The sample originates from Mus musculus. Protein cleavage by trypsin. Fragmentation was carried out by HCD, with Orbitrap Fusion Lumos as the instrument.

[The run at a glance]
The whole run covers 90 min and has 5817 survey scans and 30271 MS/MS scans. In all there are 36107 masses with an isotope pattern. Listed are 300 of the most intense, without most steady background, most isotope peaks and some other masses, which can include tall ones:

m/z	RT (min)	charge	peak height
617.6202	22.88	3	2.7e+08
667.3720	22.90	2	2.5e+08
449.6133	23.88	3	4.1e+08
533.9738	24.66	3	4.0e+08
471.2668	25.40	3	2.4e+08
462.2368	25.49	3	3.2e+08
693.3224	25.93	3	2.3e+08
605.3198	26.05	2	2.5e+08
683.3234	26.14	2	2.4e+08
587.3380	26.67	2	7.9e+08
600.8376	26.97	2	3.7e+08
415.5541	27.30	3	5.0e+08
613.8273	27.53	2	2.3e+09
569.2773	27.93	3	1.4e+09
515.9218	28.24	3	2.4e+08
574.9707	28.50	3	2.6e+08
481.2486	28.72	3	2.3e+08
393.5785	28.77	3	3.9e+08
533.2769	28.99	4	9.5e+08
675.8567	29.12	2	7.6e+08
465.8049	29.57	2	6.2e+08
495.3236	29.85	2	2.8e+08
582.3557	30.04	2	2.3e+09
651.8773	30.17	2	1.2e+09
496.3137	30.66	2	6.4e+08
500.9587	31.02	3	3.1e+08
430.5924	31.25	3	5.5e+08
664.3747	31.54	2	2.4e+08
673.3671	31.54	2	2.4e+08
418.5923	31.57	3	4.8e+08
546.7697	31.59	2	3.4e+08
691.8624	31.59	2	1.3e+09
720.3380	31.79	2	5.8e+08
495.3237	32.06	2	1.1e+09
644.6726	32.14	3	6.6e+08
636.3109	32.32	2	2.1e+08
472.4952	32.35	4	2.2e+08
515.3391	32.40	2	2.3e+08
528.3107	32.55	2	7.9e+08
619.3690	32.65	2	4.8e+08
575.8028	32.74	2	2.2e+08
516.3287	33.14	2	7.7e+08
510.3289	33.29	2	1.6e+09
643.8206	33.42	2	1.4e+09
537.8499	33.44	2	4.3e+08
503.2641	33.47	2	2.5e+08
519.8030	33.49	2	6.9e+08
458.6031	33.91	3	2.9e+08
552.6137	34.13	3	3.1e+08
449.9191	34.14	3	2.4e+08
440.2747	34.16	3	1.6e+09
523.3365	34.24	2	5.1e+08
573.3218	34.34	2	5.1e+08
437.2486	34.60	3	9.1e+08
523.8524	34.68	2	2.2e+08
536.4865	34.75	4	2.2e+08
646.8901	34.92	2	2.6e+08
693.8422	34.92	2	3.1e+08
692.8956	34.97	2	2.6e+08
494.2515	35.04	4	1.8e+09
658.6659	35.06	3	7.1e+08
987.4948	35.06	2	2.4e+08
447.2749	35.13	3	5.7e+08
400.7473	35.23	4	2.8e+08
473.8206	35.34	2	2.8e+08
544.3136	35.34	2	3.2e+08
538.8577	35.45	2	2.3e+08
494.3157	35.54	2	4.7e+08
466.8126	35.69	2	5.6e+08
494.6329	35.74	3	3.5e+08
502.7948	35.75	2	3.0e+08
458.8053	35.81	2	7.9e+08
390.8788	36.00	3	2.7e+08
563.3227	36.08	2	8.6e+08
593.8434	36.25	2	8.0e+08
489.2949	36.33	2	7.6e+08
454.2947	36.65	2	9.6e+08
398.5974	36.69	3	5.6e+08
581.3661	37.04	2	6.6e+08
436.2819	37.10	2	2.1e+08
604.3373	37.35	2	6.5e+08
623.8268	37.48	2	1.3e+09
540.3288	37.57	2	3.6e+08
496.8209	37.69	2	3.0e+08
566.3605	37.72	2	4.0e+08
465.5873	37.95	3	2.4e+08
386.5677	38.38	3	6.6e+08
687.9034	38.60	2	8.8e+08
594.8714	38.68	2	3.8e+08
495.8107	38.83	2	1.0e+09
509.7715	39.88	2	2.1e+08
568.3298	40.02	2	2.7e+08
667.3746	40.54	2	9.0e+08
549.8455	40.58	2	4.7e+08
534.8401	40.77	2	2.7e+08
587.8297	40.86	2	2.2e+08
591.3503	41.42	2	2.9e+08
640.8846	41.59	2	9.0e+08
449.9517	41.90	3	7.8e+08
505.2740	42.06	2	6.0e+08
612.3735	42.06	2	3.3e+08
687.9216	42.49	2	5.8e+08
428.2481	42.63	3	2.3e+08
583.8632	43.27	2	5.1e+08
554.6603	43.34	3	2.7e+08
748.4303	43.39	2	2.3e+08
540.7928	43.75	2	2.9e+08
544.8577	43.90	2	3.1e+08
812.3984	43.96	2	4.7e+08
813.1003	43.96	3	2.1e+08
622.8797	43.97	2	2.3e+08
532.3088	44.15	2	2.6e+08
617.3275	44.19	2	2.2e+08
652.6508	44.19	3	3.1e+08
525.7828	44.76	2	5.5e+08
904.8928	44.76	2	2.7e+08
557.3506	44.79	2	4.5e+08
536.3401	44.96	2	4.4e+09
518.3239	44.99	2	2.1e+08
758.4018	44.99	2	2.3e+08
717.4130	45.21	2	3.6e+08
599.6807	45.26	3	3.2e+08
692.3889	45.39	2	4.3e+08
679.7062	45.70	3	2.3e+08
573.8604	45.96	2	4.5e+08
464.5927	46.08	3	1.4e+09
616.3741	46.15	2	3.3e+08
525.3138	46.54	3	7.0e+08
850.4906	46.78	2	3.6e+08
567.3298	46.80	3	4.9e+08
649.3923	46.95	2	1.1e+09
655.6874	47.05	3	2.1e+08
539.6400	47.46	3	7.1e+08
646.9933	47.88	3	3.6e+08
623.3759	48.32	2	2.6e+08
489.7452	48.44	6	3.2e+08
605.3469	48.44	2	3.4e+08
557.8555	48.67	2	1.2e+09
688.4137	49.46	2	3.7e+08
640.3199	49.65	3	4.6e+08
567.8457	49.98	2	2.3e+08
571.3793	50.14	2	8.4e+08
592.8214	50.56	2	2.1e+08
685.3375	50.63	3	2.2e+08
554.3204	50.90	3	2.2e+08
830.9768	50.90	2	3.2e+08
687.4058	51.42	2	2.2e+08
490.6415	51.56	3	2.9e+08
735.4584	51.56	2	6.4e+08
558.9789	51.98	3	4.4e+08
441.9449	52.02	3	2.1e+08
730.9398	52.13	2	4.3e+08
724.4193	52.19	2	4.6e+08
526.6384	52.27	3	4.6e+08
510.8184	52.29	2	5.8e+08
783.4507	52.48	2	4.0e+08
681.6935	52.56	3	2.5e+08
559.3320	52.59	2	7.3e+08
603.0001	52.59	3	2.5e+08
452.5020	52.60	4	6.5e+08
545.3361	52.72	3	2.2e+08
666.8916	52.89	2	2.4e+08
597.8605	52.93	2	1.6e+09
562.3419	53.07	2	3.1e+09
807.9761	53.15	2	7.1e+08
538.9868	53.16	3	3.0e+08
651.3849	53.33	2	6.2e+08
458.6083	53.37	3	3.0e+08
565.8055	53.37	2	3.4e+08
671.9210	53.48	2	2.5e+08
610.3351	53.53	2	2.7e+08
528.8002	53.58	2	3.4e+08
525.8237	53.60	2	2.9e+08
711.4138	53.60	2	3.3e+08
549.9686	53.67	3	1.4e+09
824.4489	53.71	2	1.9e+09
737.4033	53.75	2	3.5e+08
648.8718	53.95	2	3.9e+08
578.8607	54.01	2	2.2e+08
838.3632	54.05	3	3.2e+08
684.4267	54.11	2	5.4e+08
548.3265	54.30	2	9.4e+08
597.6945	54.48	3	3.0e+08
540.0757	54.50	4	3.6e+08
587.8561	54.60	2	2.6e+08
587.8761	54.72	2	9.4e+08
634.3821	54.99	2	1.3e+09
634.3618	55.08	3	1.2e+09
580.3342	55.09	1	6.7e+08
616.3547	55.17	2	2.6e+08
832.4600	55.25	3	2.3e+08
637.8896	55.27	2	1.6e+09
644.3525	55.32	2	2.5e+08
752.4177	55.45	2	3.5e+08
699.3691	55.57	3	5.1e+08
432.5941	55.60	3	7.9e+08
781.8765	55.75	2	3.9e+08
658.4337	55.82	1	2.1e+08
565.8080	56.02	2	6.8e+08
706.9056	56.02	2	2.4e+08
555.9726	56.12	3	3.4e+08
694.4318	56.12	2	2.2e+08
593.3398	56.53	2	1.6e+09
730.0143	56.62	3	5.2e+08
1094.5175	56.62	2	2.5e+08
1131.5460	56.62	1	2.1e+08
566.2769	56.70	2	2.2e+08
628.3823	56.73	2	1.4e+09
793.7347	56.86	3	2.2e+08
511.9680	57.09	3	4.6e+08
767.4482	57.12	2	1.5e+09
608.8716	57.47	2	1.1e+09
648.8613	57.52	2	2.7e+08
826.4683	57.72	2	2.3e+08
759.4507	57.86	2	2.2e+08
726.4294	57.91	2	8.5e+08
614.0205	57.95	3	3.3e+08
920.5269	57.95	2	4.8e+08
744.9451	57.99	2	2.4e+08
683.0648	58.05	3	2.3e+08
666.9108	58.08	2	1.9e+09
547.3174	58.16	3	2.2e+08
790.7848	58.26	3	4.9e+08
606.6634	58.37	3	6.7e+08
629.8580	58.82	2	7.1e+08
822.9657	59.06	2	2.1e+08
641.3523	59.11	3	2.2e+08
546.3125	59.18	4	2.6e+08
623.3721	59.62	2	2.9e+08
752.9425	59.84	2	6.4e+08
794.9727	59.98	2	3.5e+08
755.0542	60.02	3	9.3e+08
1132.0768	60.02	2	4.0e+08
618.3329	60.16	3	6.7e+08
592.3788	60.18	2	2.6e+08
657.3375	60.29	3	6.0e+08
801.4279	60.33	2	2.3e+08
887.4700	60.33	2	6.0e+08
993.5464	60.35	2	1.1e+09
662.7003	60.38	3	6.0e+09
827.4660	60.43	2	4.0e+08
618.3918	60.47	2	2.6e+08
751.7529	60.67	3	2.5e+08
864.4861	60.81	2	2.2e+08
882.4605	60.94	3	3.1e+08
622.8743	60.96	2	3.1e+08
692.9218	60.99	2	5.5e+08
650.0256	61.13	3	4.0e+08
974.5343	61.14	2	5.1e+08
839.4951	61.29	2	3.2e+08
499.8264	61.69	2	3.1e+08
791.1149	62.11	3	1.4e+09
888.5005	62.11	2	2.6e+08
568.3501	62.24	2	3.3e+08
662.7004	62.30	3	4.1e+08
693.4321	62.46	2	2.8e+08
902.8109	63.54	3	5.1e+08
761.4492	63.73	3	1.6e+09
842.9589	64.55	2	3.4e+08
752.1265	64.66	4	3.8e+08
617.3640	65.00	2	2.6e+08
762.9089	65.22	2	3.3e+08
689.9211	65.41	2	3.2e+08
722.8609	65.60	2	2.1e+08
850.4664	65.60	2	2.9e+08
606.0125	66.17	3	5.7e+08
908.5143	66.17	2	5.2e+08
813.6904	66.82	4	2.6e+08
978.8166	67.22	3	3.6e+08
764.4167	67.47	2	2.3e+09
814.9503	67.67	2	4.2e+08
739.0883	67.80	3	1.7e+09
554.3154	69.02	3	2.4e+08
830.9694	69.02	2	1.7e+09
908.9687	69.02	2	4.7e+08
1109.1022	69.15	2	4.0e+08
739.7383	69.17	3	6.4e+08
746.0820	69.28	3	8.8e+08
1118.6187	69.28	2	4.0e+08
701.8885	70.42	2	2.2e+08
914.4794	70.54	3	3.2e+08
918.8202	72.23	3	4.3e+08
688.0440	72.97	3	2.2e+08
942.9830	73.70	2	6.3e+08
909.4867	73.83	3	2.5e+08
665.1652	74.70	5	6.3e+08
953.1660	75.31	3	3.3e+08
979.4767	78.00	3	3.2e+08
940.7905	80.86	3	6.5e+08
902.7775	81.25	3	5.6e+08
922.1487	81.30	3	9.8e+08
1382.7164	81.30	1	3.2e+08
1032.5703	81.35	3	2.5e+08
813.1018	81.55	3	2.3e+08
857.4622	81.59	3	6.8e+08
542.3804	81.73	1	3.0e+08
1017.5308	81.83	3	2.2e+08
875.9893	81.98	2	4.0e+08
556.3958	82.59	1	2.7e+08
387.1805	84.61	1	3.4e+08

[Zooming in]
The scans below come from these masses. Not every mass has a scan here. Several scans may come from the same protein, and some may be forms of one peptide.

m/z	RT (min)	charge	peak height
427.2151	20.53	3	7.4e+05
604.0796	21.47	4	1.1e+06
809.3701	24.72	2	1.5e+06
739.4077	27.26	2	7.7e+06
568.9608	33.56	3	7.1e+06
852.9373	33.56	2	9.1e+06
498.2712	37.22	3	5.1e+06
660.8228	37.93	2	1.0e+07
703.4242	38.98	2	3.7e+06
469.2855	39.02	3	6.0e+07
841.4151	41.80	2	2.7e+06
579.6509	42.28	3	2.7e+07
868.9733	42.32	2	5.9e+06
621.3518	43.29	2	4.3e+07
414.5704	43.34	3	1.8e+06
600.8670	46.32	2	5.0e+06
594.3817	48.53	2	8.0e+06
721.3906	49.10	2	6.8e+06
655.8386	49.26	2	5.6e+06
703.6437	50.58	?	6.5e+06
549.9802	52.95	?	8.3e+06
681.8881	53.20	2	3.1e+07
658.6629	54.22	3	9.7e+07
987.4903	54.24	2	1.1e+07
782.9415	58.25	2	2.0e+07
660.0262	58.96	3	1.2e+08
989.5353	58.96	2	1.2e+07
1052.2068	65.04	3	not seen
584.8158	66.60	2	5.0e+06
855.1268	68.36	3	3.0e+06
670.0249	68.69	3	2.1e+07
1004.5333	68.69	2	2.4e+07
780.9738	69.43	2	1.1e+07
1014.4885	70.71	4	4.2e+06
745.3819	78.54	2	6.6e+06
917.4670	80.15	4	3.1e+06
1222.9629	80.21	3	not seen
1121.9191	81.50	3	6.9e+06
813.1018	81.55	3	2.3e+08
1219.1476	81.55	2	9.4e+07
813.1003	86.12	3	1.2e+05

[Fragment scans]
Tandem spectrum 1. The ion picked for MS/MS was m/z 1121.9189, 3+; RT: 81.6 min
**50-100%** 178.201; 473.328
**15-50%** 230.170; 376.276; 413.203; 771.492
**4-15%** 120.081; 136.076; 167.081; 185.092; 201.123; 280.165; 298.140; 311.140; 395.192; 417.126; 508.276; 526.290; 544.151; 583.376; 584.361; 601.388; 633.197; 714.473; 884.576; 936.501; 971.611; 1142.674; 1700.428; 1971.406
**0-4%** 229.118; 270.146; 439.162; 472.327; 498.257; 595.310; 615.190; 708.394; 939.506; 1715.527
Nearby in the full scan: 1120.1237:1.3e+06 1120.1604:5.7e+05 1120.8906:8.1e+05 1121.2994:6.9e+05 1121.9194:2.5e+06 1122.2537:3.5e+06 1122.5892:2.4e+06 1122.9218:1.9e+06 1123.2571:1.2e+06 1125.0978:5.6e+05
Peak assignments: immonium F at 120.081, immonium Y at 136.076, PS-H2O internal at 167.081, PS internal at 185.092, a2 at 201.123, b2 at 229.118, cleaved tag at 230.170, YF internal at 311.140, y1 at 376.276, b4-H2O at 395.192, b4 at 413.203, DDDA internal at 417.126, y2 at 473.328, b5-H2O at 508.276, b5 at 526.290, y3-H2O at 583.376, y3-NH3 at 584.361, y3 at 601.388, y4 at 714.473, y5 at 771.492, y6 at 884.576, b9-H2O at 936.501, y7 at 971.611, y9 at 1142.674
Rank 1: DLPSIDLSLVSEDDDAIYFLGNSLGLQPK[TMT6plex] 90%
Protein: Kynureninase (Kynu, Q9CXF0)

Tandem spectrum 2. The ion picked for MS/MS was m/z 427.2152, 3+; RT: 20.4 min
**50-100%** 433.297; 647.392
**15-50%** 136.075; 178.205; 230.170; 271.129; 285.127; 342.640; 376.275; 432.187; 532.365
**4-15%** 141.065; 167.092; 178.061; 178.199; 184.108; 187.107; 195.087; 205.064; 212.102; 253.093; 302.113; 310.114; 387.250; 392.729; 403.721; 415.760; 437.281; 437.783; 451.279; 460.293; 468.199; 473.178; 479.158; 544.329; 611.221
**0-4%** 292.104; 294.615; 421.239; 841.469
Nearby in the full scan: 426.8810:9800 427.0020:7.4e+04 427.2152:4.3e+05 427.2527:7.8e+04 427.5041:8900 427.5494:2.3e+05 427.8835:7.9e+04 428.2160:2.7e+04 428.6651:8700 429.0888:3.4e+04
Peak assignments: immonium Y at 136.075, b2-CH4SO at 141.065, GH-CO internal at 167.092, GH internal at 195.087, b2 at 205.064, b3-CH4SO at 212.102, cleaved tag at 230.170, HD internal at 253.093, GHD internal at 310.114, y1 at 376.275, y5(2+) at 392.729, y6(2+) at 421.239, b5-CH4SO at 432.187, y2 at 433.297, YGHD internal at 473.178, y3 at 532.365, y4 at 647.392, y6 at 841.469
Rank 1: M[Oxidation]GAYGHDVGK[TMT6plex] 99%
Protein: Kynureninase (Kynu, Q9CXF0)

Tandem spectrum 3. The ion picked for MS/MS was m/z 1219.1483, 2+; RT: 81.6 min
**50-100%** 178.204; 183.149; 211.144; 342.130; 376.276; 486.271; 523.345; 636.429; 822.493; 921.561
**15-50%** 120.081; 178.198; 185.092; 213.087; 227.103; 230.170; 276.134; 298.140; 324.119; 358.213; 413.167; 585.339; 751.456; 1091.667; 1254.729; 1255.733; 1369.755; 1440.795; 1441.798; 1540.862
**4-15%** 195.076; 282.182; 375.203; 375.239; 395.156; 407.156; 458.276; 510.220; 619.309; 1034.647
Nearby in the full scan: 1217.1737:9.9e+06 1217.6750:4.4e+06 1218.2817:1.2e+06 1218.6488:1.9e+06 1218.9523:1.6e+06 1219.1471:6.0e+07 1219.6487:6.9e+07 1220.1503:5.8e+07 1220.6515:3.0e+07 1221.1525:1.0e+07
Peak assignments: immonium F at 120.081, PI-CO internal at 183.149, a2 at 185.092, b2-H2O at 195.076, PI internal at 211.144, b2 at 213.087, PE internal at 227.103, cleaved tag at 230.170, FQ internal at 276.134, API internal at 282.182, PEA internal at 298.140, b3-H2O at 324.119, b3 at 342.130, PIF internal at 358.213, FQV internal at 375.203, y1 at 376.276, b4-H2O at 395.156, ADYG internal at 407.156, b4 at 413.167, PIFQ internal at 486.271, b5 at 510.220, y2 at 523.345, PIFQV internal at 585.339, y3 at 636.429, y4 at 751.456, y5 at 822.493, y6 at 921.561, y7 at 1034.647, y8 at 1091.667, y9 at 1254.729, y9 M+1 at 1255.733, y10 at 1369.755, y11 at 1440.795, y11 M+1 at 1441.798
Rank 1: DPEAPIFQVADYGIVADLFK[TMT6plex] 99%
Protein: Electron transfer flavoprotein subunit alpha, mitochondrial (Etfa, Q99LC5)

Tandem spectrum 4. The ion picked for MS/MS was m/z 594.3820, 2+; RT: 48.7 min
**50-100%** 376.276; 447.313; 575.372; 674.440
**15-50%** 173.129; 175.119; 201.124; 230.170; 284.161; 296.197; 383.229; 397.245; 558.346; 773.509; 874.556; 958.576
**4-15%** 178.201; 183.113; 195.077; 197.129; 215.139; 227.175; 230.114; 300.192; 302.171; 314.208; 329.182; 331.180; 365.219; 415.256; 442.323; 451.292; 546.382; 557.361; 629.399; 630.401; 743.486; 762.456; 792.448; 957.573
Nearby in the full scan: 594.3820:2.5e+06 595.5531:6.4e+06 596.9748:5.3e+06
Peak assignments: a2 at 173.129, b2-H2O at 183.113, IT-H2O internal at 197.129, b2 at 201.124, IT internal at 215.139, cleaved tag at 230.170, SIT-H2O internal at 284.161, b3-H2O at 296.197, TVV internal at 300.192, SIT internal at 302.171, b3 at 314.208, y1 at 376.276, b4-H2O at 397.245, b4 at 415.256, y2 at 447.313, y3-H2O at 557.361, y3-NH3 at 558.346, y3 at 575.372, y4 at 674.440, y5 at 773.509, y6 at 874.556
Rank 1: LSITVVQAK[TMT6plex] 99%
Protein: Toll-interacting protein (Tollip, Q9QZ06)

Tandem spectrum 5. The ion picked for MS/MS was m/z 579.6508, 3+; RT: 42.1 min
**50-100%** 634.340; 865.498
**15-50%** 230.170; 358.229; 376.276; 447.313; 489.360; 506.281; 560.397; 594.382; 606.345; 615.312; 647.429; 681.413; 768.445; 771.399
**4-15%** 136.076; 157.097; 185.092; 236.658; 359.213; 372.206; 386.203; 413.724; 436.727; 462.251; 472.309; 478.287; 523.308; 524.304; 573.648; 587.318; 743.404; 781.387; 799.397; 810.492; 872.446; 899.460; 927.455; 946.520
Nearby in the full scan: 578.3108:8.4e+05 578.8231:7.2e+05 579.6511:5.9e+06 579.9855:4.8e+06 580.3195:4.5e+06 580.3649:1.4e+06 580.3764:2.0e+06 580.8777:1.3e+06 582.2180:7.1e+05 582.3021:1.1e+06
Peak assignments: immonium Y at 136.076, cleaved tag at 230.170, b1 at 358.229, y1 at 376.276, y2 at 489.360, y3 at 560.397, p-H2O(3+) at 573.648, a3 at 587.318, b3 at 615.312, y4 at 647.429, a5 at 771.399, b5-H2O at 781.387, b5 at 799.397, y5 at 810.492, a6 at 899.460, b6 at 927.455
Rank 1: [TMT6plex]-QPC[Carbamidomethyl]PSQYSAIK[TMT6plex] 99%
Protein: 3'(2'),5'-bisphosphate nucleotidase 1 (Bpnt1, Q9Z0S1)

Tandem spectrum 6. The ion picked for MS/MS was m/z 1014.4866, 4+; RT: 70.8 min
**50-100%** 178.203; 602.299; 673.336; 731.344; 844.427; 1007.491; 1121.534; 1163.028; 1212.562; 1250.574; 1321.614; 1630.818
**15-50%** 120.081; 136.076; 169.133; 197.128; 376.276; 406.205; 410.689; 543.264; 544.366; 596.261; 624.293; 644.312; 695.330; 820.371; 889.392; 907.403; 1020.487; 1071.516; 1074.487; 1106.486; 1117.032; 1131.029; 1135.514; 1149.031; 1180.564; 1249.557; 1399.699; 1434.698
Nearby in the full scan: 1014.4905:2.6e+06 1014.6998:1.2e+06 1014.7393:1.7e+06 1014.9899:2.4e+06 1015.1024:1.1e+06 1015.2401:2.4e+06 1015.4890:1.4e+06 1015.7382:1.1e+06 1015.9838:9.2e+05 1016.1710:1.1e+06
Peak assignments: immonium F at 120.081, immonium Y at 136.076, VP-CO internal at 169.133, VP internal at 197.128, y4 at 406.205, y5 at 543.264, b4 at 602.299, y6 at 644.312, b5 at 673.336, y7 at 731.344, b6 at 820.371, y8 at 844.427, b7-H2O at 889.392, b7 at 907.403, y9 at 1007.491, b8 at 1020.487, b9-CH4SO at 1071.516, b20(2+) at 1106.486, y10 at 1121.534, b9 at 1135.514, b21(2+) at 1163.028, b22(2+) at 1212.562, b11 at 1249.557, y11 at 1250.574, y12 at 1321.614, y13 at 1434.698, y15 at 1630.818
Rank 1: [TMT6plex]-GEADAM[Oxidation]SLDGGFAYVAGHC[Carbamidomethyl]GLVPVLAENYLSTHSSGR as its M+1 isotope 99%
Protein: Inhibitor of carbonic anhydrase (Inhca, Q9DBD0)

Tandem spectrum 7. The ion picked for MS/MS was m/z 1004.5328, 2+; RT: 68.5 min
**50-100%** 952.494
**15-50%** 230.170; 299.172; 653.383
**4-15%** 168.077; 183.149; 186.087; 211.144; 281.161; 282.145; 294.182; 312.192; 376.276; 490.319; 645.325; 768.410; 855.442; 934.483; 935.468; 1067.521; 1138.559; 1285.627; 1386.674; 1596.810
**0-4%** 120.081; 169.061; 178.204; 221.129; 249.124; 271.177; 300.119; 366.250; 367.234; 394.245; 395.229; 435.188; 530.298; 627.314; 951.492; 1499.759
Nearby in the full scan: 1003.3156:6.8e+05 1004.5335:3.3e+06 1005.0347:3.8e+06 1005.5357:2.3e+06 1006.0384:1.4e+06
Peak assignments: immonium F at 120.081, b2-H2O at 168.077, b2-NH3 at 169.061, LP-CO internal at 183.149, b2 at 186.087, LP internal at 211.144, TF-CO internal at 221.129, cleaved tag at 230.170, TF internal at 249.124, a3 at 271.177, b3-H2O at 281.161, b3-NH3 at 282.145, PLT-H2O internal at 294.182, b3 at 299.172, DPS internal at 300.119, PLT internal at 312.192, y1 at 376.276, b4-H2O at 394.245, b4-NH3 at 395.229, TFAD internal at 435.188, y2 at 490.319, PLTFA internal at 530.298, PLTFAD internal at 645.325, y3 at 653.383, y4 at 768.410, y5 at 855.442, y6-H2O at 934.483, y6-NH3 at 935.468, y6 at 952.494, y7 at 1067.521, y8 at 1138.559, y9 at 1285.627, y10 at 1386.674, y11 at 1499.759, y12 at 1596.810
Rank 1: QGLLPLTFADPSDYNK[TMT6plex] 99%
Protein: Aconitate hydratase, mitochondrial (Aco2, Q99KI0)

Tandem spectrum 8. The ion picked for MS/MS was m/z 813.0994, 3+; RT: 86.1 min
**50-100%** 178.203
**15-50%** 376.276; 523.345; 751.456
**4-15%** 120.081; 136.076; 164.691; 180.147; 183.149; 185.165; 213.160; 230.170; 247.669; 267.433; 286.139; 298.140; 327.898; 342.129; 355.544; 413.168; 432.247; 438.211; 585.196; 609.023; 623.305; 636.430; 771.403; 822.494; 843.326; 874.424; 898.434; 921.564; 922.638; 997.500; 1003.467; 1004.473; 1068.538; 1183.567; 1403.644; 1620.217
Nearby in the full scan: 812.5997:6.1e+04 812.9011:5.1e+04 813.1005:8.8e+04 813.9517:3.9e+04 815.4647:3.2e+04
The same neutral mass as scan 3, in a different charge state, but 5 min later. Shared peaks include that scan's b3, b4, y1, y2, y3, y4, y5 and y6.
Peak assignments: immonium F at 120.081, immonium Y at 136.076, IV-CO internal at 185.165, IV internal at 213.160, cleaved tag at 230.170, VAD internal at 286.139, PEA internal at 298.140, b3 at 342.129, y1 at 376.276, b4 at 413.168, y2 at 523.345, b6 at 623.305, y3 at 636.430, y4 at 751.456, y5 at 822.494, b8 at 898.434, y6 at 921.564, b9 at 997.500, b10 at 1068.538, b11 at 1183.567, b13 at 1403.644
Rank 1: DPEAPIFQVADYGIVADLFK[TMT6plex] 99%
Protein: Electron transfer flavoprotein subunit alpha, mitochondrial (Etfa, Q99LC5)

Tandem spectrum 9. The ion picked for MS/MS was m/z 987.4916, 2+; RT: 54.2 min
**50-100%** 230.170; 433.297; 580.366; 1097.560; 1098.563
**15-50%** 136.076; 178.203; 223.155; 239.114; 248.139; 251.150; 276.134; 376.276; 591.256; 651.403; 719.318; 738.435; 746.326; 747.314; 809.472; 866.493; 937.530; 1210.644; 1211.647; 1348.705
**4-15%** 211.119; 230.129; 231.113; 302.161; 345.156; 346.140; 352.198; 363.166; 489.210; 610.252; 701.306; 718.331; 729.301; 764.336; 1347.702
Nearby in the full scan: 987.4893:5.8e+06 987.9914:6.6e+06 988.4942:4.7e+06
Peak assignments: immonium Y at 136.076, TH-CO internal at 211.119, HI-CO internal at 223.155, cleaved tag at 230.170, TH internal at 239.114, a2 at 248.139, HI internal at 251.150, b2 at 276.134, b3-H2O at 345.156, b3-NH3 at 346.140, THI internal at 352.198, b3 at 363.166, y1 at 376.276, y2 at 433.297, SYTH internal at 489.210, y3 at 580.366, b5-NH3 at 610.252, y4 at 651.403, y5 at 738.435, b6-H2O at 746.326, b6-NH3 at 747.314, b6 at 764.336, y6 at 809.472, y7 at 866.493, y8 at 937.530, y9 at 1097.560, y9 M+1 at 1098.563, y10 at 1210.644, y10 M+1 at 1211.647, y11 at 1347.702
Rank 1: QFSYTHIC[Carbamidomethyl]AGASAFGK[TMT6plex] 99%
Protein: Electron transfer flavoprotein subunit alpha, mitochondrial (Etfa, Q99LC5)

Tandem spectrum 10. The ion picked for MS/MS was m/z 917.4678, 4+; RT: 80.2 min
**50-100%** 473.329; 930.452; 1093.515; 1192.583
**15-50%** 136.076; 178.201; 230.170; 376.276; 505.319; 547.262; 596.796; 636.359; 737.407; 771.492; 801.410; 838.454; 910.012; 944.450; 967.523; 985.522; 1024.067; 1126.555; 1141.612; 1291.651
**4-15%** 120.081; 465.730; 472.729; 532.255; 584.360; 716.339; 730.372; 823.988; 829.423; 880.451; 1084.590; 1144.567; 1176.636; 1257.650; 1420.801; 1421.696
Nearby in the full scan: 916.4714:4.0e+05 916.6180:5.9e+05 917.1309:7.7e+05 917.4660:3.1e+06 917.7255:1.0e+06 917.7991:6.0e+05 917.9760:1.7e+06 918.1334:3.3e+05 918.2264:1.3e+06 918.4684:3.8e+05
Against scan 1, this peptide measures about 303.11 Da heavier. Recurring here: that scan's y1, y2 and y5.
Peak assignments: immonium F at 120.081, immonium Y at 136.076, cleaved tag at 230.170, y1 at 376.276, b8(2+) at 472.729, y2 at 473.329, b4 at 532.255, y3-NH3 at 584.360, b6 at 716.339, y5 at 771.492, b7 at 829.423, b8-CH4SO at 880.451, b8 at 944.450, b10-H2O at 1126.555, b10 at 1144.567, b11 at 1257.650
Rank 1: M[Oxidation]RDLPSIDLSLVSEDDDAIYFLGNSLGLQPK[TMT6plex] 90%
Protein: Kynureninase (Kynu, Q9CXF0)

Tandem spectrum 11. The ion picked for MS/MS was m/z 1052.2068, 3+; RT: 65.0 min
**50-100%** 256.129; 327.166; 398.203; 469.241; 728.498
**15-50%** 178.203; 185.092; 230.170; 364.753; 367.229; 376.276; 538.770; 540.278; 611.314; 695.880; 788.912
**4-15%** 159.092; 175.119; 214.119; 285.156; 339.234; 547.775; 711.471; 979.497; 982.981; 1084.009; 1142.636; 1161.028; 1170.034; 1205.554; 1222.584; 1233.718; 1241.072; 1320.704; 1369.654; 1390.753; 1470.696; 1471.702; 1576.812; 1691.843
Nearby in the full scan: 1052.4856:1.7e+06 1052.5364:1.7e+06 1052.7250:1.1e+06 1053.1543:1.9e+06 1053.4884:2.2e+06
Peak assignments: immonium W at 159.092, y1 at 175.119, cleaved tag at 230.170, a1 at 339.234, b1 at 367.229, b8-H2O(2+) at 538.770, b8(2+) at 547.775, y7 at 979.497, y9-NH3 at 1205.554, y9 at 1222.584, b10 at 1320.704, y10 at 1369.654, y11 at 1470.696, y11 M+1 at 1471.702
Rank 1: [TMT6plex]-HPNGTQETILLNHTFNETQIEWFR 90%
Protein: Aconitate hydratase, mitochondrial (Aco2, Q99KI0)

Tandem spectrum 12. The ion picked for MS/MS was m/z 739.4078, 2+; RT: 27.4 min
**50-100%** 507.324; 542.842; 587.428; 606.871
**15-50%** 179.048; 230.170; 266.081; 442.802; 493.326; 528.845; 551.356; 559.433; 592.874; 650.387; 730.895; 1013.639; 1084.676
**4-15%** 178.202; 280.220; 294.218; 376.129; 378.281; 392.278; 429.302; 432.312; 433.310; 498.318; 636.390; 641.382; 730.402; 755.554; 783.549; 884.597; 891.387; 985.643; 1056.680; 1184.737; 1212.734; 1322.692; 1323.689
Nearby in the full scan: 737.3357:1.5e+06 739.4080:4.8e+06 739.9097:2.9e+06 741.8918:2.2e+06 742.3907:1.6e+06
Peak assignments: y1 at 179.048, cleaved tag at 230.170, y2 at 266.081, y3-H2O at 376.129, b4(2+) at 442.802, b5-H2O(2+) at 498.318, b5(2+) at 507.324, b6(2+) at 542.842, a1 at 559.433, b1 at 587.428, b7(2+) at 606.871, b8-H2O(2+) at 641.382, b8(2+) at 650.387, p-H2O(2+) at 730.402, p-NH3(2+) at 730.895, a3 at 755.554, b3 at 783.549, b4 at 884.597, y8 at 891.387, a5 at 985.643, b5 at 1013.639, a6 at 1056.680, b6 at 1084.676, a7 at 1184.737, b7 at 1212.734
Rank 1: [TMT6plex]-K[TMT6plex]PVTEAQSC[Carbamidomethyl] 99%
Protein: Inhibitor of carbonic anhydrase (Inhca, Q9DBD0)

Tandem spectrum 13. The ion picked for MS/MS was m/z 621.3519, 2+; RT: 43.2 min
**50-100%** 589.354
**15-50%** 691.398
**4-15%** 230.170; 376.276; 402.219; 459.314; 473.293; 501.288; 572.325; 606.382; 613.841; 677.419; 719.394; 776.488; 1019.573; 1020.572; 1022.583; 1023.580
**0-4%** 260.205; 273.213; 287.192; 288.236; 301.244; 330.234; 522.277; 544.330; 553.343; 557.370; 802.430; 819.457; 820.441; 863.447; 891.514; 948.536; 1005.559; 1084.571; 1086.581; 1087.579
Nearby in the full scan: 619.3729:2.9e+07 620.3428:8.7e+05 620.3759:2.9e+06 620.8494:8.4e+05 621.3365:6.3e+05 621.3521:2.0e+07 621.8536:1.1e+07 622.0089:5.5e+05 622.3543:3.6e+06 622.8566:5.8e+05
Peak assignments: cleaved tag at 230.170, b1 at 287.192, y1 at 376.276, b2 at 402.219, y2-CH4SO at 459.314, a3 at 473.293, b3 at 501.288, a4 at 544.330, b4 at 572.325, p-CH4SO(2+) at 589.354, y3-CH4SO at 606.382, y4-CH4SO at 677.419, a5 at 691.398, b5 at 719.394, y5-CH4SO at 776.488, b6-CH4SO at 802.430, y6-CH4SO at 891.514
Rank 1: [TMT6plex]-GDVAFM[Oxidation]K[TMT6plex] 99%
Protein: Inhibitor of carbonic anhydrase (Inhca, Q9DBD0)

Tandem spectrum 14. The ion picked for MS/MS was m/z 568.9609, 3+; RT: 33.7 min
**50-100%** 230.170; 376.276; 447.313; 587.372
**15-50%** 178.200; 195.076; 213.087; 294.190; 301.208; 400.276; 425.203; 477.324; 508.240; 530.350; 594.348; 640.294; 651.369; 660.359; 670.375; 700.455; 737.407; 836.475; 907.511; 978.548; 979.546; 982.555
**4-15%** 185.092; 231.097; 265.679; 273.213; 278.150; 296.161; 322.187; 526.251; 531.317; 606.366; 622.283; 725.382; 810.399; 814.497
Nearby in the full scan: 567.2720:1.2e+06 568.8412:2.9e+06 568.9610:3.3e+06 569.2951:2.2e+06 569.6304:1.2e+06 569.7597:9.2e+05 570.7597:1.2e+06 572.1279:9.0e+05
Peak assignments: b2-H2O at 213.087, cleaved tag at 230.170, b2 at 231.097, PPT-H2O internal at 278.150, PPT internal at 296.161, y1 at 376.276, PPTE internal at 425.203, y2 at 447.313, PPTET internal at 526.251, y3-CH4SO at 530.350, y4-CH4SO at 587.372, y3 at 594.348, PPTETN internal at 640.294, y4 at 651.369, y5-CH4SO at 700.455, y6-CH4SO at 814.497, y7 at 979.546
Rank 1: ETAPPTETNLGM[Oxidation]AK[TMT6plex] 90%
Protein: Microtubule-associated protein 4 (Map4, P27546)

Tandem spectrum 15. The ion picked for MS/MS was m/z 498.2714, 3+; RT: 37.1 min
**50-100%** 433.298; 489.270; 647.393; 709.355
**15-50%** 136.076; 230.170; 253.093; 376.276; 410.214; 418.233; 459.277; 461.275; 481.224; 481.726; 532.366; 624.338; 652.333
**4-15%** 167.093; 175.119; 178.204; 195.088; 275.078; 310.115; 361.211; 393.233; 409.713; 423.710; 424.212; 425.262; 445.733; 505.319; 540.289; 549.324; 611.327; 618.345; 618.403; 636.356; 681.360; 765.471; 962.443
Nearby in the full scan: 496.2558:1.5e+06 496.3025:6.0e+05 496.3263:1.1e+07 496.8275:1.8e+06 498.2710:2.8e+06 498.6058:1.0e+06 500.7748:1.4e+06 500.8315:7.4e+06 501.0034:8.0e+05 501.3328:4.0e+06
Relative to scan 2, the neutral mass is about 213.17 Da heavier. The peaks in common include scan 2's y1, y2, y3 and y4. Moved by the same mass: that scan's b2 to 418.233.
Peak assignments: immonium Y at 136.076, GH-CO internal at 167.093, GH internal at 195.088, cleaved tag at 230.170, HD internal at 253.093, GHD internal at 310.115, b1 at 361.211, y1 at 376.276, b2 at 418.233, b6(2+) at 423.710, y2 at 433.298, a3 at 461.275, b7(2+) at 481.224, b3 at 489.270, y3 at 532.366, a4 at 624.338, y4 at 647.393, b4 at 652.333, a5 at 681.360, b5 at 709.355
Rank 1: [TMT6plex]-MGAYGHDVGK[TMT6plex] 99%
Protein: Kynureninase (Kynu, Q9CXF0)
Further peaks fit a co-eluting peptide: [TMT6plex]-YVGSM[Oxidation]VADIHR (3+), giving y1 at 175.119, y3 at 425.262, y4 at 540.289, b3 at 549.324, y5 at 611.327, b4 at 636.356

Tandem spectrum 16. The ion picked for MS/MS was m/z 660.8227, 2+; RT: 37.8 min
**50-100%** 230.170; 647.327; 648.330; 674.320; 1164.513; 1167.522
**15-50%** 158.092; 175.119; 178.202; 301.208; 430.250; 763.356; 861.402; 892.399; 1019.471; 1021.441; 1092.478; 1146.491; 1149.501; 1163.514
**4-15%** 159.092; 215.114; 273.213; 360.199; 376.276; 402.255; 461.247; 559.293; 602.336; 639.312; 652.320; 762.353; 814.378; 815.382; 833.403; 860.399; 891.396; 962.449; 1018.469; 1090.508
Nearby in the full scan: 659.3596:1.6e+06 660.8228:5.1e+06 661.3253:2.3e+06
Peak assignments: y1-NH3 at 158.092, immonium W at 159.092, y1 at 175.119, y2-NH3 at 215.114, cleaved tag at 230.170, a1 at 273.213, b1 at 301.208, y4 at 360.199, a2 at 402.255, b2 at 430.250, y5 at 461.247, b3 at 559.293, y6 at 647.327, b4 at 674.320, y7 at 762.353, b5 at 860.399, y8 at 891.396, b7 at 1018.469
Rank 1: [TMT6plex]-AEEDWTGAGR 99%
Protein: Cytochrome P450 4V2 (Cyp4v2, Q9DBW0)

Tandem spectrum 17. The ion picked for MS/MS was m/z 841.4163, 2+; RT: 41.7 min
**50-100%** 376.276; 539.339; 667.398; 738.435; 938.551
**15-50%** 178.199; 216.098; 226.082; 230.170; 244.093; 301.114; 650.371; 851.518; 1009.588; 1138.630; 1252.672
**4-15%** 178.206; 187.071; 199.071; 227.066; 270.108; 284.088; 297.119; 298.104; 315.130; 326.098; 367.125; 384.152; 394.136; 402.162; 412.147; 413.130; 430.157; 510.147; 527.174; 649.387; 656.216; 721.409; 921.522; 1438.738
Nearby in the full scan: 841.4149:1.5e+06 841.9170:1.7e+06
Peak assignments: EG internal at 187.071, a2 at 216.098, b2-H2O at 226.082, b2-NH3 at 227.066, cleaved tag at 230.170, b2 at 244.093, b3-NH3 at 284.088, NEA-H2O internal at 297.119, b3 at 301.114, NEA internal at 315.130, y1 at 376.276, a4 at 402.162, b4-H2O at 412.147, b4-NH3 at 413.130, b4 at 430.157, b5-NH3 at 527.174, y2 at 539.339, y3-H2O at 649.387, y3-NH3 at 650.371, b6-NH3 at 656.216, y3 at 667.398, y4-NH3 at 721.409, y4 at 738.435, y5 at 851.518, y6-NH3 at 921.522, y6 at 938.551, y7 at 1009.588, y8 at 1138.630, y9 at 1252.672, y11 at 1438.738
Rank 1: NEGENEASLAQYK[TMT6plex] 99%
Protein: Small ribosomal subunit protein mS35 (Mrps35, Q8BJZ4)

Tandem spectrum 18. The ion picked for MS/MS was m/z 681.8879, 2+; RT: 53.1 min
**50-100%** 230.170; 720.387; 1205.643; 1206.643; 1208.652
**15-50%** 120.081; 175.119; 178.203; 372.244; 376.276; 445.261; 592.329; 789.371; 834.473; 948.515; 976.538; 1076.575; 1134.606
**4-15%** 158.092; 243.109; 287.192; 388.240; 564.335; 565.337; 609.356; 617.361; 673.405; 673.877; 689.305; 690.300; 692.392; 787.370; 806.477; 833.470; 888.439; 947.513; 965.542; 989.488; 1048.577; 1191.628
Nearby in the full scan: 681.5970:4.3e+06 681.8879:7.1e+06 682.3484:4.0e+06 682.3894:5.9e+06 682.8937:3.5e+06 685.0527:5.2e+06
Peak assignments: immonium F at 120.081, y1-NH3 at 158.092, y1 at 175.119, cleaved tag at 230.170, b1 at 287.192, b2 at 388.240, b3 at 445.261, a4 at 564.335, b4 at 592.329, a5 at 692.392, b5 at 720.387, b6 at 833.470, b7 at 947.513, y9 at 1076.575
Rank 1: [TMT6plex]-GTGFQLNQLR 99%
Protein: Inhibitor of carbonic anhydrase (Inhca, Q9DBD0)

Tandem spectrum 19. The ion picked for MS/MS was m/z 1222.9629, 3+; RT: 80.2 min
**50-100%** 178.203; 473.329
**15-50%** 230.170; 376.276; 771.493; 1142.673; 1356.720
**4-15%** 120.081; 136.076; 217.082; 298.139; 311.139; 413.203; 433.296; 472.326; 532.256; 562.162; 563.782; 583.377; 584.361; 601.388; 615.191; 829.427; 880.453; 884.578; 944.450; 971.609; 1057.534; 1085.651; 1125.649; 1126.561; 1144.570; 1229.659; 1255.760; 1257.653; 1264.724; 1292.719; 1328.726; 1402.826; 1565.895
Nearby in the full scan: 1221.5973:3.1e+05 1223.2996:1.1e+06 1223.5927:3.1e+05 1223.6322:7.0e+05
Same neutral mass as scan 10, at another charge and at about the same time. Shared peaks include that scan's b4, b7, b8, b10, b11, y1, y2 and y5.
Peak assignments: immonium F at 120.081, immonium Y at 136.076, SE internal at 217.082, cleaved tag at 230.170, YF internal at 311.139, y1 at 376.276, DLPS internal at 413.203, y2 at 473.329, b4 at 532.256, b10-H2O(2+) at 563.782, y3-H2O at 583.377, y3-NH3 at 584.361, y3 at 601.388, y5 at 771.493, b7 at 829.427, b8-CH4SO at 880.453, y6 at 884.578, b8 at 944.450, y7 at 971.609, b9 at 1057.534, y8 at 1085.651, y9-NH3 at 1125.649, b10-H2O at 1126.561, y9 at 1142.673, b10 at 1144.570, a11 at 1229.659, y10 at 1255.760, b11 at 1257.653, b12-CH4SO at 1292.719, a12 at 1328.726, b12 at 1356.720, y11 at 1402.826, y12 at 1565.895
Rank 1: M[Oxidation]RDLPSIDLSLVSEDDDAIYFLGNSLGLQPK[TMT6plex] 98%
Protein: Kynureninase (Kynu, Q9CXF0)

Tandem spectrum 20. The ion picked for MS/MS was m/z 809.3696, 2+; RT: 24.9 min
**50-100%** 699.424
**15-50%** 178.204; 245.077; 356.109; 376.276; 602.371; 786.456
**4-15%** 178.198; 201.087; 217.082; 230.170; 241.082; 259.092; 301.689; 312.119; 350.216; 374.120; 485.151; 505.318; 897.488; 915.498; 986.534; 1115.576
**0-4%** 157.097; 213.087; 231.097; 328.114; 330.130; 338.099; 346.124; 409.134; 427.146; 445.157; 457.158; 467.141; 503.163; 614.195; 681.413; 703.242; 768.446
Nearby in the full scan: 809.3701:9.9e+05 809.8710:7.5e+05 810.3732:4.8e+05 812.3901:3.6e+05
Peak assignments: EA internal at 201.087, ES internal at 217.082, cleaved tag at 230.170, a2 at 231.097, b2-H2O at 241.082, ED internal at 245.077, b2 at 259.092, EEA-H2O internal at 312.119, EEA internal at 330.130, a3 at 346.124, b3-H2O at 356.109, b3 at 374.120, y1 at 376.276, DEEA internal at 445.157, b4-H2O at 485.151, b4 at 503.163, y2 at 505.318, y3 at 602.371, b5-H2O at 614.195, y4-H2O at 681.413, y4 at 699.424, b6 at 703.242, y5-H2O at 768.446, y5 at 786.456, y6-H2O at 897.488, y6 at 915.498, y7 at 986.534, y8 at 1115.576
Rank 1: EEDEEAESPPEK[TMT6plex] 99%
Protein: Nuclear ubiquitous casein and cyclin-dependent kinase substrate 1 (Nucks1, Q80XU3)

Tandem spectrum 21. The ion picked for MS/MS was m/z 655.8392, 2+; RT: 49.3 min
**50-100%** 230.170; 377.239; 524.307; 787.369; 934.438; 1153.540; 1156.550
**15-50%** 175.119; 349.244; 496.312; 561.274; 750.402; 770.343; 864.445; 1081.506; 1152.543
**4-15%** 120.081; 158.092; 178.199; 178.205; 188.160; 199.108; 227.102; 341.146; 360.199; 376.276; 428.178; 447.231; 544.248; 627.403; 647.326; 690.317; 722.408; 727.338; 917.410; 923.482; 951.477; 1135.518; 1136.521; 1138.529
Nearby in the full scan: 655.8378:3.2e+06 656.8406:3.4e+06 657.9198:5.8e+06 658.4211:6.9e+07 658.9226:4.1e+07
Peak assignments: immonium F at 120.081, y1-NH3 at 158.092, y1 at 175.119, PE-CO internal at 199.108, PE internal at 227.102, cleaved tag at 230.170, PEN internal at 341.146, a1 at 349.244, y3 at 360.199, b1 at 377.239, PENS internal at 428.178, y4 at 447.231, a2 at 496.312, b2 at 524.307, y5-NH3 at 544.248, y5 at 561.274, p-NH3(2+) at 647.326, y6 at 690.317, a4 at 722.408, b4 at 750.402, y7-NH3 at 770.343, y7 at 787.369, b5 at 864.445, y8-NH3 at 917.410, a6 at 923.482, y8 at 934.438, b6 at 951.477
Rank 1: [TMT6plex]-FFPENSQGR 99%
Protein: Cytochrome P450 4V2 (Cyp4v2, Q9DBW0)

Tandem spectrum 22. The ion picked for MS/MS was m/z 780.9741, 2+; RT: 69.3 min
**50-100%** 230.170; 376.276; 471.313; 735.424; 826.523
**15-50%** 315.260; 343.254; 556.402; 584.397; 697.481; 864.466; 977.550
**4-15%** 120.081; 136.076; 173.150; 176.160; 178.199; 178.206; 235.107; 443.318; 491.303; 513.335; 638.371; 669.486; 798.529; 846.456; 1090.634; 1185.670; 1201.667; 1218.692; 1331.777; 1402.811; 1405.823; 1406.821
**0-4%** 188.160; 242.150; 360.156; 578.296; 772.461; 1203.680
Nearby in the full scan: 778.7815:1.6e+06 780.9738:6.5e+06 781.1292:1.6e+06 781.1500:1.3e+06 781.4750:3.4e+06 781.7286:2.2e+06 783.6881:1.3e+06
Peak assignments: immonium F at 120.081, cleaved tag at 230.170, QL internal at 242.150, a1 at 315.260, b1 at 343.254, PFD internal at 360.156, y1 at 376.276, a2 at 443.318, b2 at 471.313, y2 at 491.303, a3 at 556.402, b3 at 584.397, y3 at 638.371, a4 at 669.486, b4 at 697.481, y4 at 735.424, p-NH3(2+) at 772.461, a5 at 798.529, b5 at 826.523, y5-H2O at 846.456, y5 at 864.466, y6 at 977.550, y7 at 1090.634, b8 at 1185.670, y8-NH3 at 1201.667, y8 at 1218.692
Rank 1: [TMT6plex]-LQLLEPFDK[TMT6plex] 99%
Protein: Aconitate hydratase, mitochondrial (Aco2, Q99KI0)

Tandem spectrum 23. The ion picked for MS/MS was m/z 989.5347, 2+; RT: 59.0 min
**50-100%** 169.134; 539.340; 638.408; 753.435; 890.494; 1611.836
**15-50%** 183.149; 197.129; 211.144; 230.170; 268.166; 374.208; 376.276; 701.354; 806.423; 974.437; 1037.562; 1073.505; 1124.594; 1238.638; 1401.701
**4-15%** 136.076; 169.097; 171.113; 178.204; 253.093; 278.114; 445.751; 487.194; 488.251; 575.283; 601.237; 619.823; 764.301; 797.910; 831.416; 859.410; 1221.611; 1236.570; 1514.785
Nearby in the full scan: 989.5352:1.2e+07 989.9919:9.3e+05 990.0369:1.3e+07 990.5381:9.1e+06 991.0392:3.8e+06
Peak assignments: immonium Y at 136.076, AP internal at 169.097, PV-CO internal at 169.134, b2 at 171.113, PL-CO internal at 183.149, PV internal at 197.129, PL internal at 211.144, cleaved tag at 230.170, HD internal at 253.093, b3 at 268.166, YN internal at 278.114, PLY internal at 374.208, y1 at 376.276, SFHD internal at 487.194, PLYN internal at 488.251, y2 at 539.340, PLYNS internal at 575.283, y8(2+) at 619.823, y3 at 638.408, y9(2+) at 701.354, y4 at 753.435, y11-NH3(2+) at 797.910, y11(2+) at 806.423, y5 at 890.494, y6 at 1037.562, y7 at 1124.594, y8-NH3 at 1221.611, y8 at 1238.638, y9 at 1401.701, y10 at 1514.785, y11 at 1611.836
Rank 1: VAPVPLYNSFHDVYK[TMT6plex] 99%
Protein: Kynureninase (Kynu, Q9CXF0)

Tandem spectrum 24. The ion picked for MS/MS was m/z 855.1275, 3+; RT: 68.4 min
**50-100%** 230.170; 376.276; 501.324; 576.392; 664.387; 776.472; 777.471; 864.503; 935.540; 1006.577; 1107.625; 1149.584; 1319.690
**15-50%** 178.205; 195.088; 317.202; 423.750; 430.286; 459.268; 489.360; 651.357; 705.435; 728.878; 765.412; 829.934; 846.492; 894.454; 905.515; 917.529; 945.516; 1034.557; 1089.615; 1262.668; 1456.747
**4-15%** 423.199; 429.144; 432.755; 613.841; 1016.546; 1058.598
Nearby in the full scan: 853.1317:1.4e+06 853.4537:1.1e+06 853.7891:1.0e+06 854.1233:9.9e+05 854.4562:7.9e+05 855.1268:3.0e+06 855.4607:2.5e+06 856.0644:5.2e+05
Peak assignments: HG internal at 195.088, cleaved tag at 230.170, b1 at 317.202, y1 at 376.276, HGLD internal at 423.199, b2 at 430.286, y2 at 489.360, b3 at 501.324, y3 at 576.392, b10-H2O(2+) at 613.841, b11(2+) at 651.357, b4 at 664.387, y4 at 705.435, y11(2+) at 728.878, b13(2+) at 765.412, y5 at 776.472, b5 at 777.471, b14(2+) at 829.934, b6-H2O at 846.492, b6 at 864.503, b15(2+) at 894.454, y6 at 905.515, b7-H2O at 917.529, b7 at 935.540, b8 at 1006.577, y7-H2O at 1016.546, y7 at 1034.557, b9-H2O at 1089.615, b9 at 1107.625, y8 at 1149.584, y9 at 1262.668, y10 at 1319.690, y11 at 1456.747
Rank 1: [TMT6plex]-SLAYLSAATHGLDEEAESLK[TMT6plex] 99%
Protein: Coatomer subunit alpha (Copa, Q8CIE6)

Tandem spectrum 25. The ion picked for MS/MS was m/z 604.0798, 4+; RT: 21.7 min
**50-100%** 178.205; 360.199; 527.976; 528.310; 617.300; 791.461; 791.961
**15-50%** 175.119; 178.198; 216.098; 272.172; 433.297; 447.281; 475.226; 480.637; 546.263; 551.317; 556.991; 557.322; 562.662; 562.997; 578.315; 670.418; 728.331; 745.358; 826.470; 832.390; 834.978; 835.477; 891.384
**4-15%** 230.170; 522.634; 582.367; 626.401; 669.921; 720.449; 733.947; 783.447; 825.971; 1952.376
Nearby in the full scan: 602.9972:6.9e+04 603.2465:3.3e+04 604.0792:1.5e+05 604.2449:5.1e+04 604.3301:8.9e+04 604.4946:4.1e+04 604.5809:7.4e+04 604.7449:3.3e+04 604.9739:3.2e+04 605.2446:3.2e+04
Peak assignments: y1 at 175.119, SQ internal at 216.098, cleaved tag at 230.170, y4 at 360.199, y5 at 475.226, b11(3+) at 527.976, b11(3+) M+1 at 528.310, y6 at 546.263, b12(3+) at 556.991, b12(3+) M+1 at 557.322, b7-NH3(2+) at 582.367, y7 at 617.300, b8(2+) at 626.401, b9(2+) at 669.921, y8-NH3 at 728.331, b10(2+) at 733.947, y8 at 745.358, b11(2+) at 791.461, b11(2+) M+1 at 791.961, b12-H2O(2+) at 825.971, b12-NH3(2+) at 826.470, y9 at 832.390, b12(2+) at 834.978, b12(2+) M+1 at 835.477
Rank 1: [TMT6plex]-K[TMT6plex]PTRPAAASQDSQAADGAGR 99%
Protein: KN motif and ankyrin repeat domain-containing protein 2 (Kank2, Q8BX02)

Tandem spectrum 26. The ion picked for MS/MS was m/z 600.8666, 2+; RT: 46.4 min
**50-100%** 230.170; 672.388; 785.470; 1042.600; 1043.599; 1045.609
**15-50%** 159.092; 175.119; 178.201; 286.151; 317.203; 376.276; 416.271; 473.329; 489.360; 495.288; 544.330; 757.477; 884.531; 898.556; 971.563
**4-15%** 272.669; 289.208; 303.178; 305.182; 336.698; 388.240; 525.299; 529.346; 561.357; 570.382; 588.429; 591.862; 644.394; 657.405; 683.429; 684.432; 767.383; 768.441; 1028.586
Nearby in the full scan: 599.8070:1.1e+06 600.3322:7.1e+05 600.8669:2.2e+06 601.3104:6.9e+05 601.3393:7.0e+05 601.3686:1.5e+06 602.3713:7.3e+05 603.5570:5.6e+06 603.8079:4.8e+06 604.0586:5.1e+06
Peak assignments: y1 at 175.119, cleaved tag at 230.170, y2-NH3 at 286.151, a1 at 289.208, y2 at 303.178, b1 at 317.203, b2 at 416.271, y4 at 529.346, b3 at 544.330, p-H2O(2+) at 591.862, a4 at 644.394, y5 at 657.405, b4 at 672.388, a5 at 757.477, b5-NH3 at 768.441, b5 at 785.470, y7 at 884.531, b6 at 898.556
Rank 1: [TMT6plex]-SVQQLIQR 99%
Protein: Xaa-Pro aminopeptidase 3 (Xpnpep3, B7ZMP1)

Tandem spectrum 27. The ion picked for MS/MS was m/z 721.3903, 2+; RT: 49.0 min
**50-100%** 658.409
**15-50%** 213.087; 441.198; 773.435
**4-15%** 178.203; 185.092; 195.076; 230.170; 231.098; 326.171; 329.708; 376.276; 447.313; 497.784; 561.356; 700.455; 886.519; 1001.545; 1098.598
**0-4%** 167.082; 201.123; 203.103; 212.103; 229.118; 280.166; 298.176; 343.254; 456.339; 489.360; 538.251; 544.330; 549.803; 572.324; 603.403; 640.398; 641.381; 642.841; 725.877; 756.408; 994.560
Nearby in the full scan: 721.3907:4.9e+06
Peak assignments: DI-CO internal at 201.123, a2 at 203.103, PN internal at 212.103, b2-H2O at 213.087, DI internal at 229.118, cleaved tag at 230.170, b2 at 231.098, b3-H2O at 326.171, y1 at 376.276, PDID internal at 441.198, y2 at 447.313, b5-H2O at 538.251, y3-NH3 at 544.330, y8(2+) at 549.803, y3 at 561.356, y4-H2O at 640.398, y4-NH3 at 641.381, y4 at 658.409, y5-NH3 at 756.408, y5 at 773.435, y6 at 886.519, y7 at 1001.545, y8 at 1098.598
Rank 1: ETIPDIDPNAK[TMT6plex] 99%
Protein: Coatomer subunit alpha (Copa, Q8CIE6)

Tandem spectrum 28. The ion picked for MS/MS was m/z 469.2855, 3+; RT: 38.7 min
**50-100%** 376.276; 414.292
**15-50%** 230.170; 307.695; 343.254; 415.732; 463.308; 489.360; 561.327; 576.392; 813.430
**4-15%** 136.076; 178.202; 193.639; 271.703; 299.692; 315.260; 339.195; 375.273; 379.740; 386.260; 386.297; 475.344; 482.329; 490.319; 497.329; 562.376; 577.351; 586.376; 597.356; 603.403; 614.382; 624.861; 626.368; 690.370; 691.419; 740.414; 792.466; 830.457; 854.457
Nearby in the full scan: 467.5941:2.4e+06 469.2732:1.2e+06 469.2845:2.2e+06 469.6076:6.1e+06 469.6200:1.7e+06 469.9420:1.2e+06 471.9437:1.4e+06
Peak assignments: b1(2+) at 193.639, cleaved tag at 230.170, b3(2+) at 307.695, y1 at 376.276, b5(2+) at 415.732, y2 at 463.308, b2-NH3 at 482.329, y3 at 576.392, b3-NH3 at 597.356, b3 at 614.382, y4 at 691.419, y5 at 792.466, b5-NH3 at 813.430, b5 at 830.457
Rank 1: [TMT6plex]-RIDTDLSK[TMT6plex] 99%
Protein: Succinate dehydrogenase [ubiquinone] iron-sulfur subunit, mitochondrial (Sdhb, Q9CQA3)

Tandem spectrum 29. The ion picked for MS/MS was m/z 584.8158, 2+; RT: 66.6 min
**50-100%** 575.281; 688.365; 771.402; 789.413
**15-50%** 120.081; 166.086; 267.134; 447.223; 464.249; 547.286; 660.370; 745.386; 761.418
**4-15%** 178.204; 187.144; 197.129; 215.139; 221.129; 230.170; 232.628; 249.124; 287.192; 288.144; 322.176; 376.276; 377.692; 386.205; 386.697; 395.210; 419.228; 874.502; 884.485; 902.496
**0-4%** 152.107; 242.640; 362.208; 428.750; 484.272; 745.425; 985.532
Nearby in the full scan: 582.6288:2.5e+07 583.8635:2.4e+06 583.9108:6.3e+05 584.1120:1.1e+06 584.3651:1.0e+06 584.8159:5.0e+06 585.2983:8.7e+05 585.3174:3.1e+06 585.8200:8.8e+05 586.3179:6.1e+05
Peak assignments: immonium F at 120.081, y1 at 166.086, LT-CO internal at 187.144, LT-H2O internal at 197.129, LT internal at 215.139, cleaved tag at 230.170, y2-H2O at 249.124, y2 at 267.134, b1 at 287.192, y3-H2O at 362.208, a2 at 419.228, b2 at 447.223, a3 at 547.286, b3 at 575.281, a4 at 660.370, b4 at 688.365, a5 at 761.418, b5-H2O at 771.402, b5 at 789.413, a6 at 874.502, b6-H2O at 884.485, b6 at 902.496, b7-H2O at 985.532
Rank 1: [TMT6plex]-GC[Carbamidomethyl]QLTLTF 99%
Protein: Kynureninase (Kynu, Q9CXF0)

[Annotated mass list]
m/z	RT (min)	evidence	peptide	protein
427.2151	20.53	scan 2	M[Oxidation]GAYGHDVGK[TMT6plex]	Kynu
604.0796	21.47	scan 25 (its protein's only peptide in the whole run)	[TMT6plex]-K[TMT6plex]PTRPAAASQDSQAADGAGR	Kank2 (rests on one peptide)
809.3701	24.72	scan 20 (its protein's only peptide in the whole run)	EEDEEAESPPEK[TMT6plex]	Nucks1 (rests on one peptide)
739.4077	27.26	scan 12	[TMT6plex]-K[TMT6plex]PVTEAQSC[Carbamidomethyl]	Inhca
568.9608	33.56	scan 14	ETAPPTETNLGM[Oxidation]AK[TMT6plex]	Map4
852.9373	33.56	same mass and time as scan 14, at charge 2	ETAPPTETNLGM[Oxidation]AK[TMT6plex]	Map4
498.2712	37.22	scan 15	[TMT6plex]-MGAYGHDVGK[TMT6plex]	Kynu
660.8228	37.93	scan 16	[TMT6plex]-AEEDWTGAGR	Cyp4v2
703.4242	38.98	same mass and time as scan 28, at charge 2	[TMT6plex]-RIDTDLSK[TMT6plex]	Sdhb
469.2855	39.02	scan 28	[TMT6plex]-RIDTDLSK[TMT6plex]	Sdhb
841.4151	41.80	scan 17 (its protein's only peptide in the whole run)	NEGENEASLAQYK[TMT6plex]	Mrps35 (rests on one peptide)
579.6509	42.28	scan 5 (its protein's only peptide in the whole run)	[TMT6plex]-QPC[Carbamidomethyl]PSQYSAIK[TMT6plex]	Bpnt1 (rests on one peptide)
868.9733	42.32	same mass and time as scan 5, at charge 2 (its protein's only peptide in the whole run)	[TMT6plex]-QPC[Carbamidomethyl]PSQYSAIK[TMT6plex]	Bpnt1 (rests on one peptide)
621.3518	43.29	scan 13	[TMT6plex]-GDVAFM[Oxidation]K[TMT6plex]	Inhca
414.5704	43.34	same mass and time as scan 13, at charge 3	[TMT6plex]-GDVAFM[Oxidation]K[TMT6plex]	Inhca
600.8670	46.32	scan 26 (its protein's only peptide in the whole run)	[TMT6plex]-SVQQLIQR	Xpnpep3 (rests on one peptide)
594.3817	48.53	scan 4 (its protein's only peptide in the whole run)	LSITVVQAK[TMT6plex]	Tollip (rests on one peptide)
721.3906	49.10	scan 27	ETIPDIDPNAK[TMT6plex]	Copa
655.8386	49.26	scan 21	[TMT6plex]-FFPENSQGR	Cyp4v2
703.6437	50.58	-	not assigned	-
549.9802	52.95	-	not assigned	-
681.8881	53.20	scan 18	[TMT6plex]-GTGFQLNQLR	Inhca
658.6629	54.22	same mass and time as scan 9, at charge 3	QFSYTHIC[Carbamidomethyl]AGASAFGK[TMT6plex]	Etfa
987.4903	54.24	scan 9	QFSYTHIC[Carbamidomethyl]AGASAFGK[TMT6plex]	Etfa
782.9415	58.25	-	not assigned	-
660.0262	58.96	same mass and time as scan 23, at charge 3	VAPVPLYNSFHDVYK[TMT6plex]	Kynu
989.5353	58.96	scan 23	VAPVPLYNSFHDVYK[TMT6plex]	Kynu
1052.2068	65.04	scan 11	[TMT6plex]-HPNGTQETILLNHTFNETQIEWFR	Aco2
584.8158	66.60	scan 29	[TMT6plex]-GC[Carbamidomethyl]QLTLTF	Kynu
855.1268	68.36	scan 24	[TMT6plex]-SLAYLSAATHGLDEEAESLK[TMT6plex]	Copa
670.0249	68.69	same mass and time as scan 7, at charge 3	QGLLPLTFADPSDYNK[TMT6plex]	Aco2
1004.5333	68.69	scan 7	QGLLPLTFADPSDYNK[TMT6plex]	Aco2
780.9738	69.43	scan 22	[TMT6plex]-LQLLEPFDK[TMT6plex]	Aco2
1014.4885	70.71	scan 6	[TMT6plex]-GEADAM[Oxidation]SLDGGFAYVAGHC[Carbamidomethyl]GLVPVLAENYLSTHSSGR as its M+1 isotope	Inhca
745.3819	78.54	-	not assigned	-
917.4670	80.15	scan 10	M[Oxidation]RDLPSIDLSLVSEDDDAIYFLGNSLGLQPK[TMT6plex]	Kynu
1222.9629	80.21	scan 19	M[Oxidation]RDLPSIDLSLVSEDDDAIYFLGNSLGLQPK[TMT6plex]	Kynu
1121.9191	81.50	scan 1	DLPSIDLSLVSEDDDAIYFLGNSLGLQPK[TMT6plex]	Kynu
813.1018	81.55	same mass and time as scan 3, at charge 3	DPEAPIFQVADYGIVADLFK[TMT6plex]	Etfa
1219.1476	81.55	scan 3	DPEAPIFQVADYGIVADLFK[TMT6plex]	Etfa
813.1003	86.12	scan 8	DPEAPIFQVADYGIVADLFK[TMT6plex]	Etfa

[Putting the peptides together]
- Scans 1, 2, 10, 15, 19, 23 and 29: 5 peptides of Kynureninase (Kynu, Q9CXF0). These scans cover residues 51-81, 97-106, 400-407 and 435-449 of its 464 residues.
- Scans 3, 8 and 9: 2 peptides of Electron transfer flavoprotein subunit alpha, mitochondrial (Etfa, Q99LC5). These scans cover residues 102-117 and 302-321 of its 333 residues.
- Scans 6, 12, 13 and 18: 4 peptides of Inhibitor of carbonic anhydrase (Inhca, Q9DBD0). These scans cover residues 123-132, 397-433, 550-556 and 591-599 of its 700 residues.
- Scans 7, 11 and 22: 3 peptides of Aconitate hydratase, mitochondrial (Aco2, Q99KI0). These scans cover residues 565-573, 702-717 and 744-767 of its 780 residues.
- Scans 16 and 21: 2 peptides of Cytochrome P450 4V2 (Cyp4v2, Q9DBW0). These scans cover residues 278-287 and 444-452 of its 525 residues.
- Scans 24 and 27: 2 peptides of Coatomer subunit alpha (Copa, Q8CIE6). These scans cover residues 756-775 and 783-793 of its 1224 residues.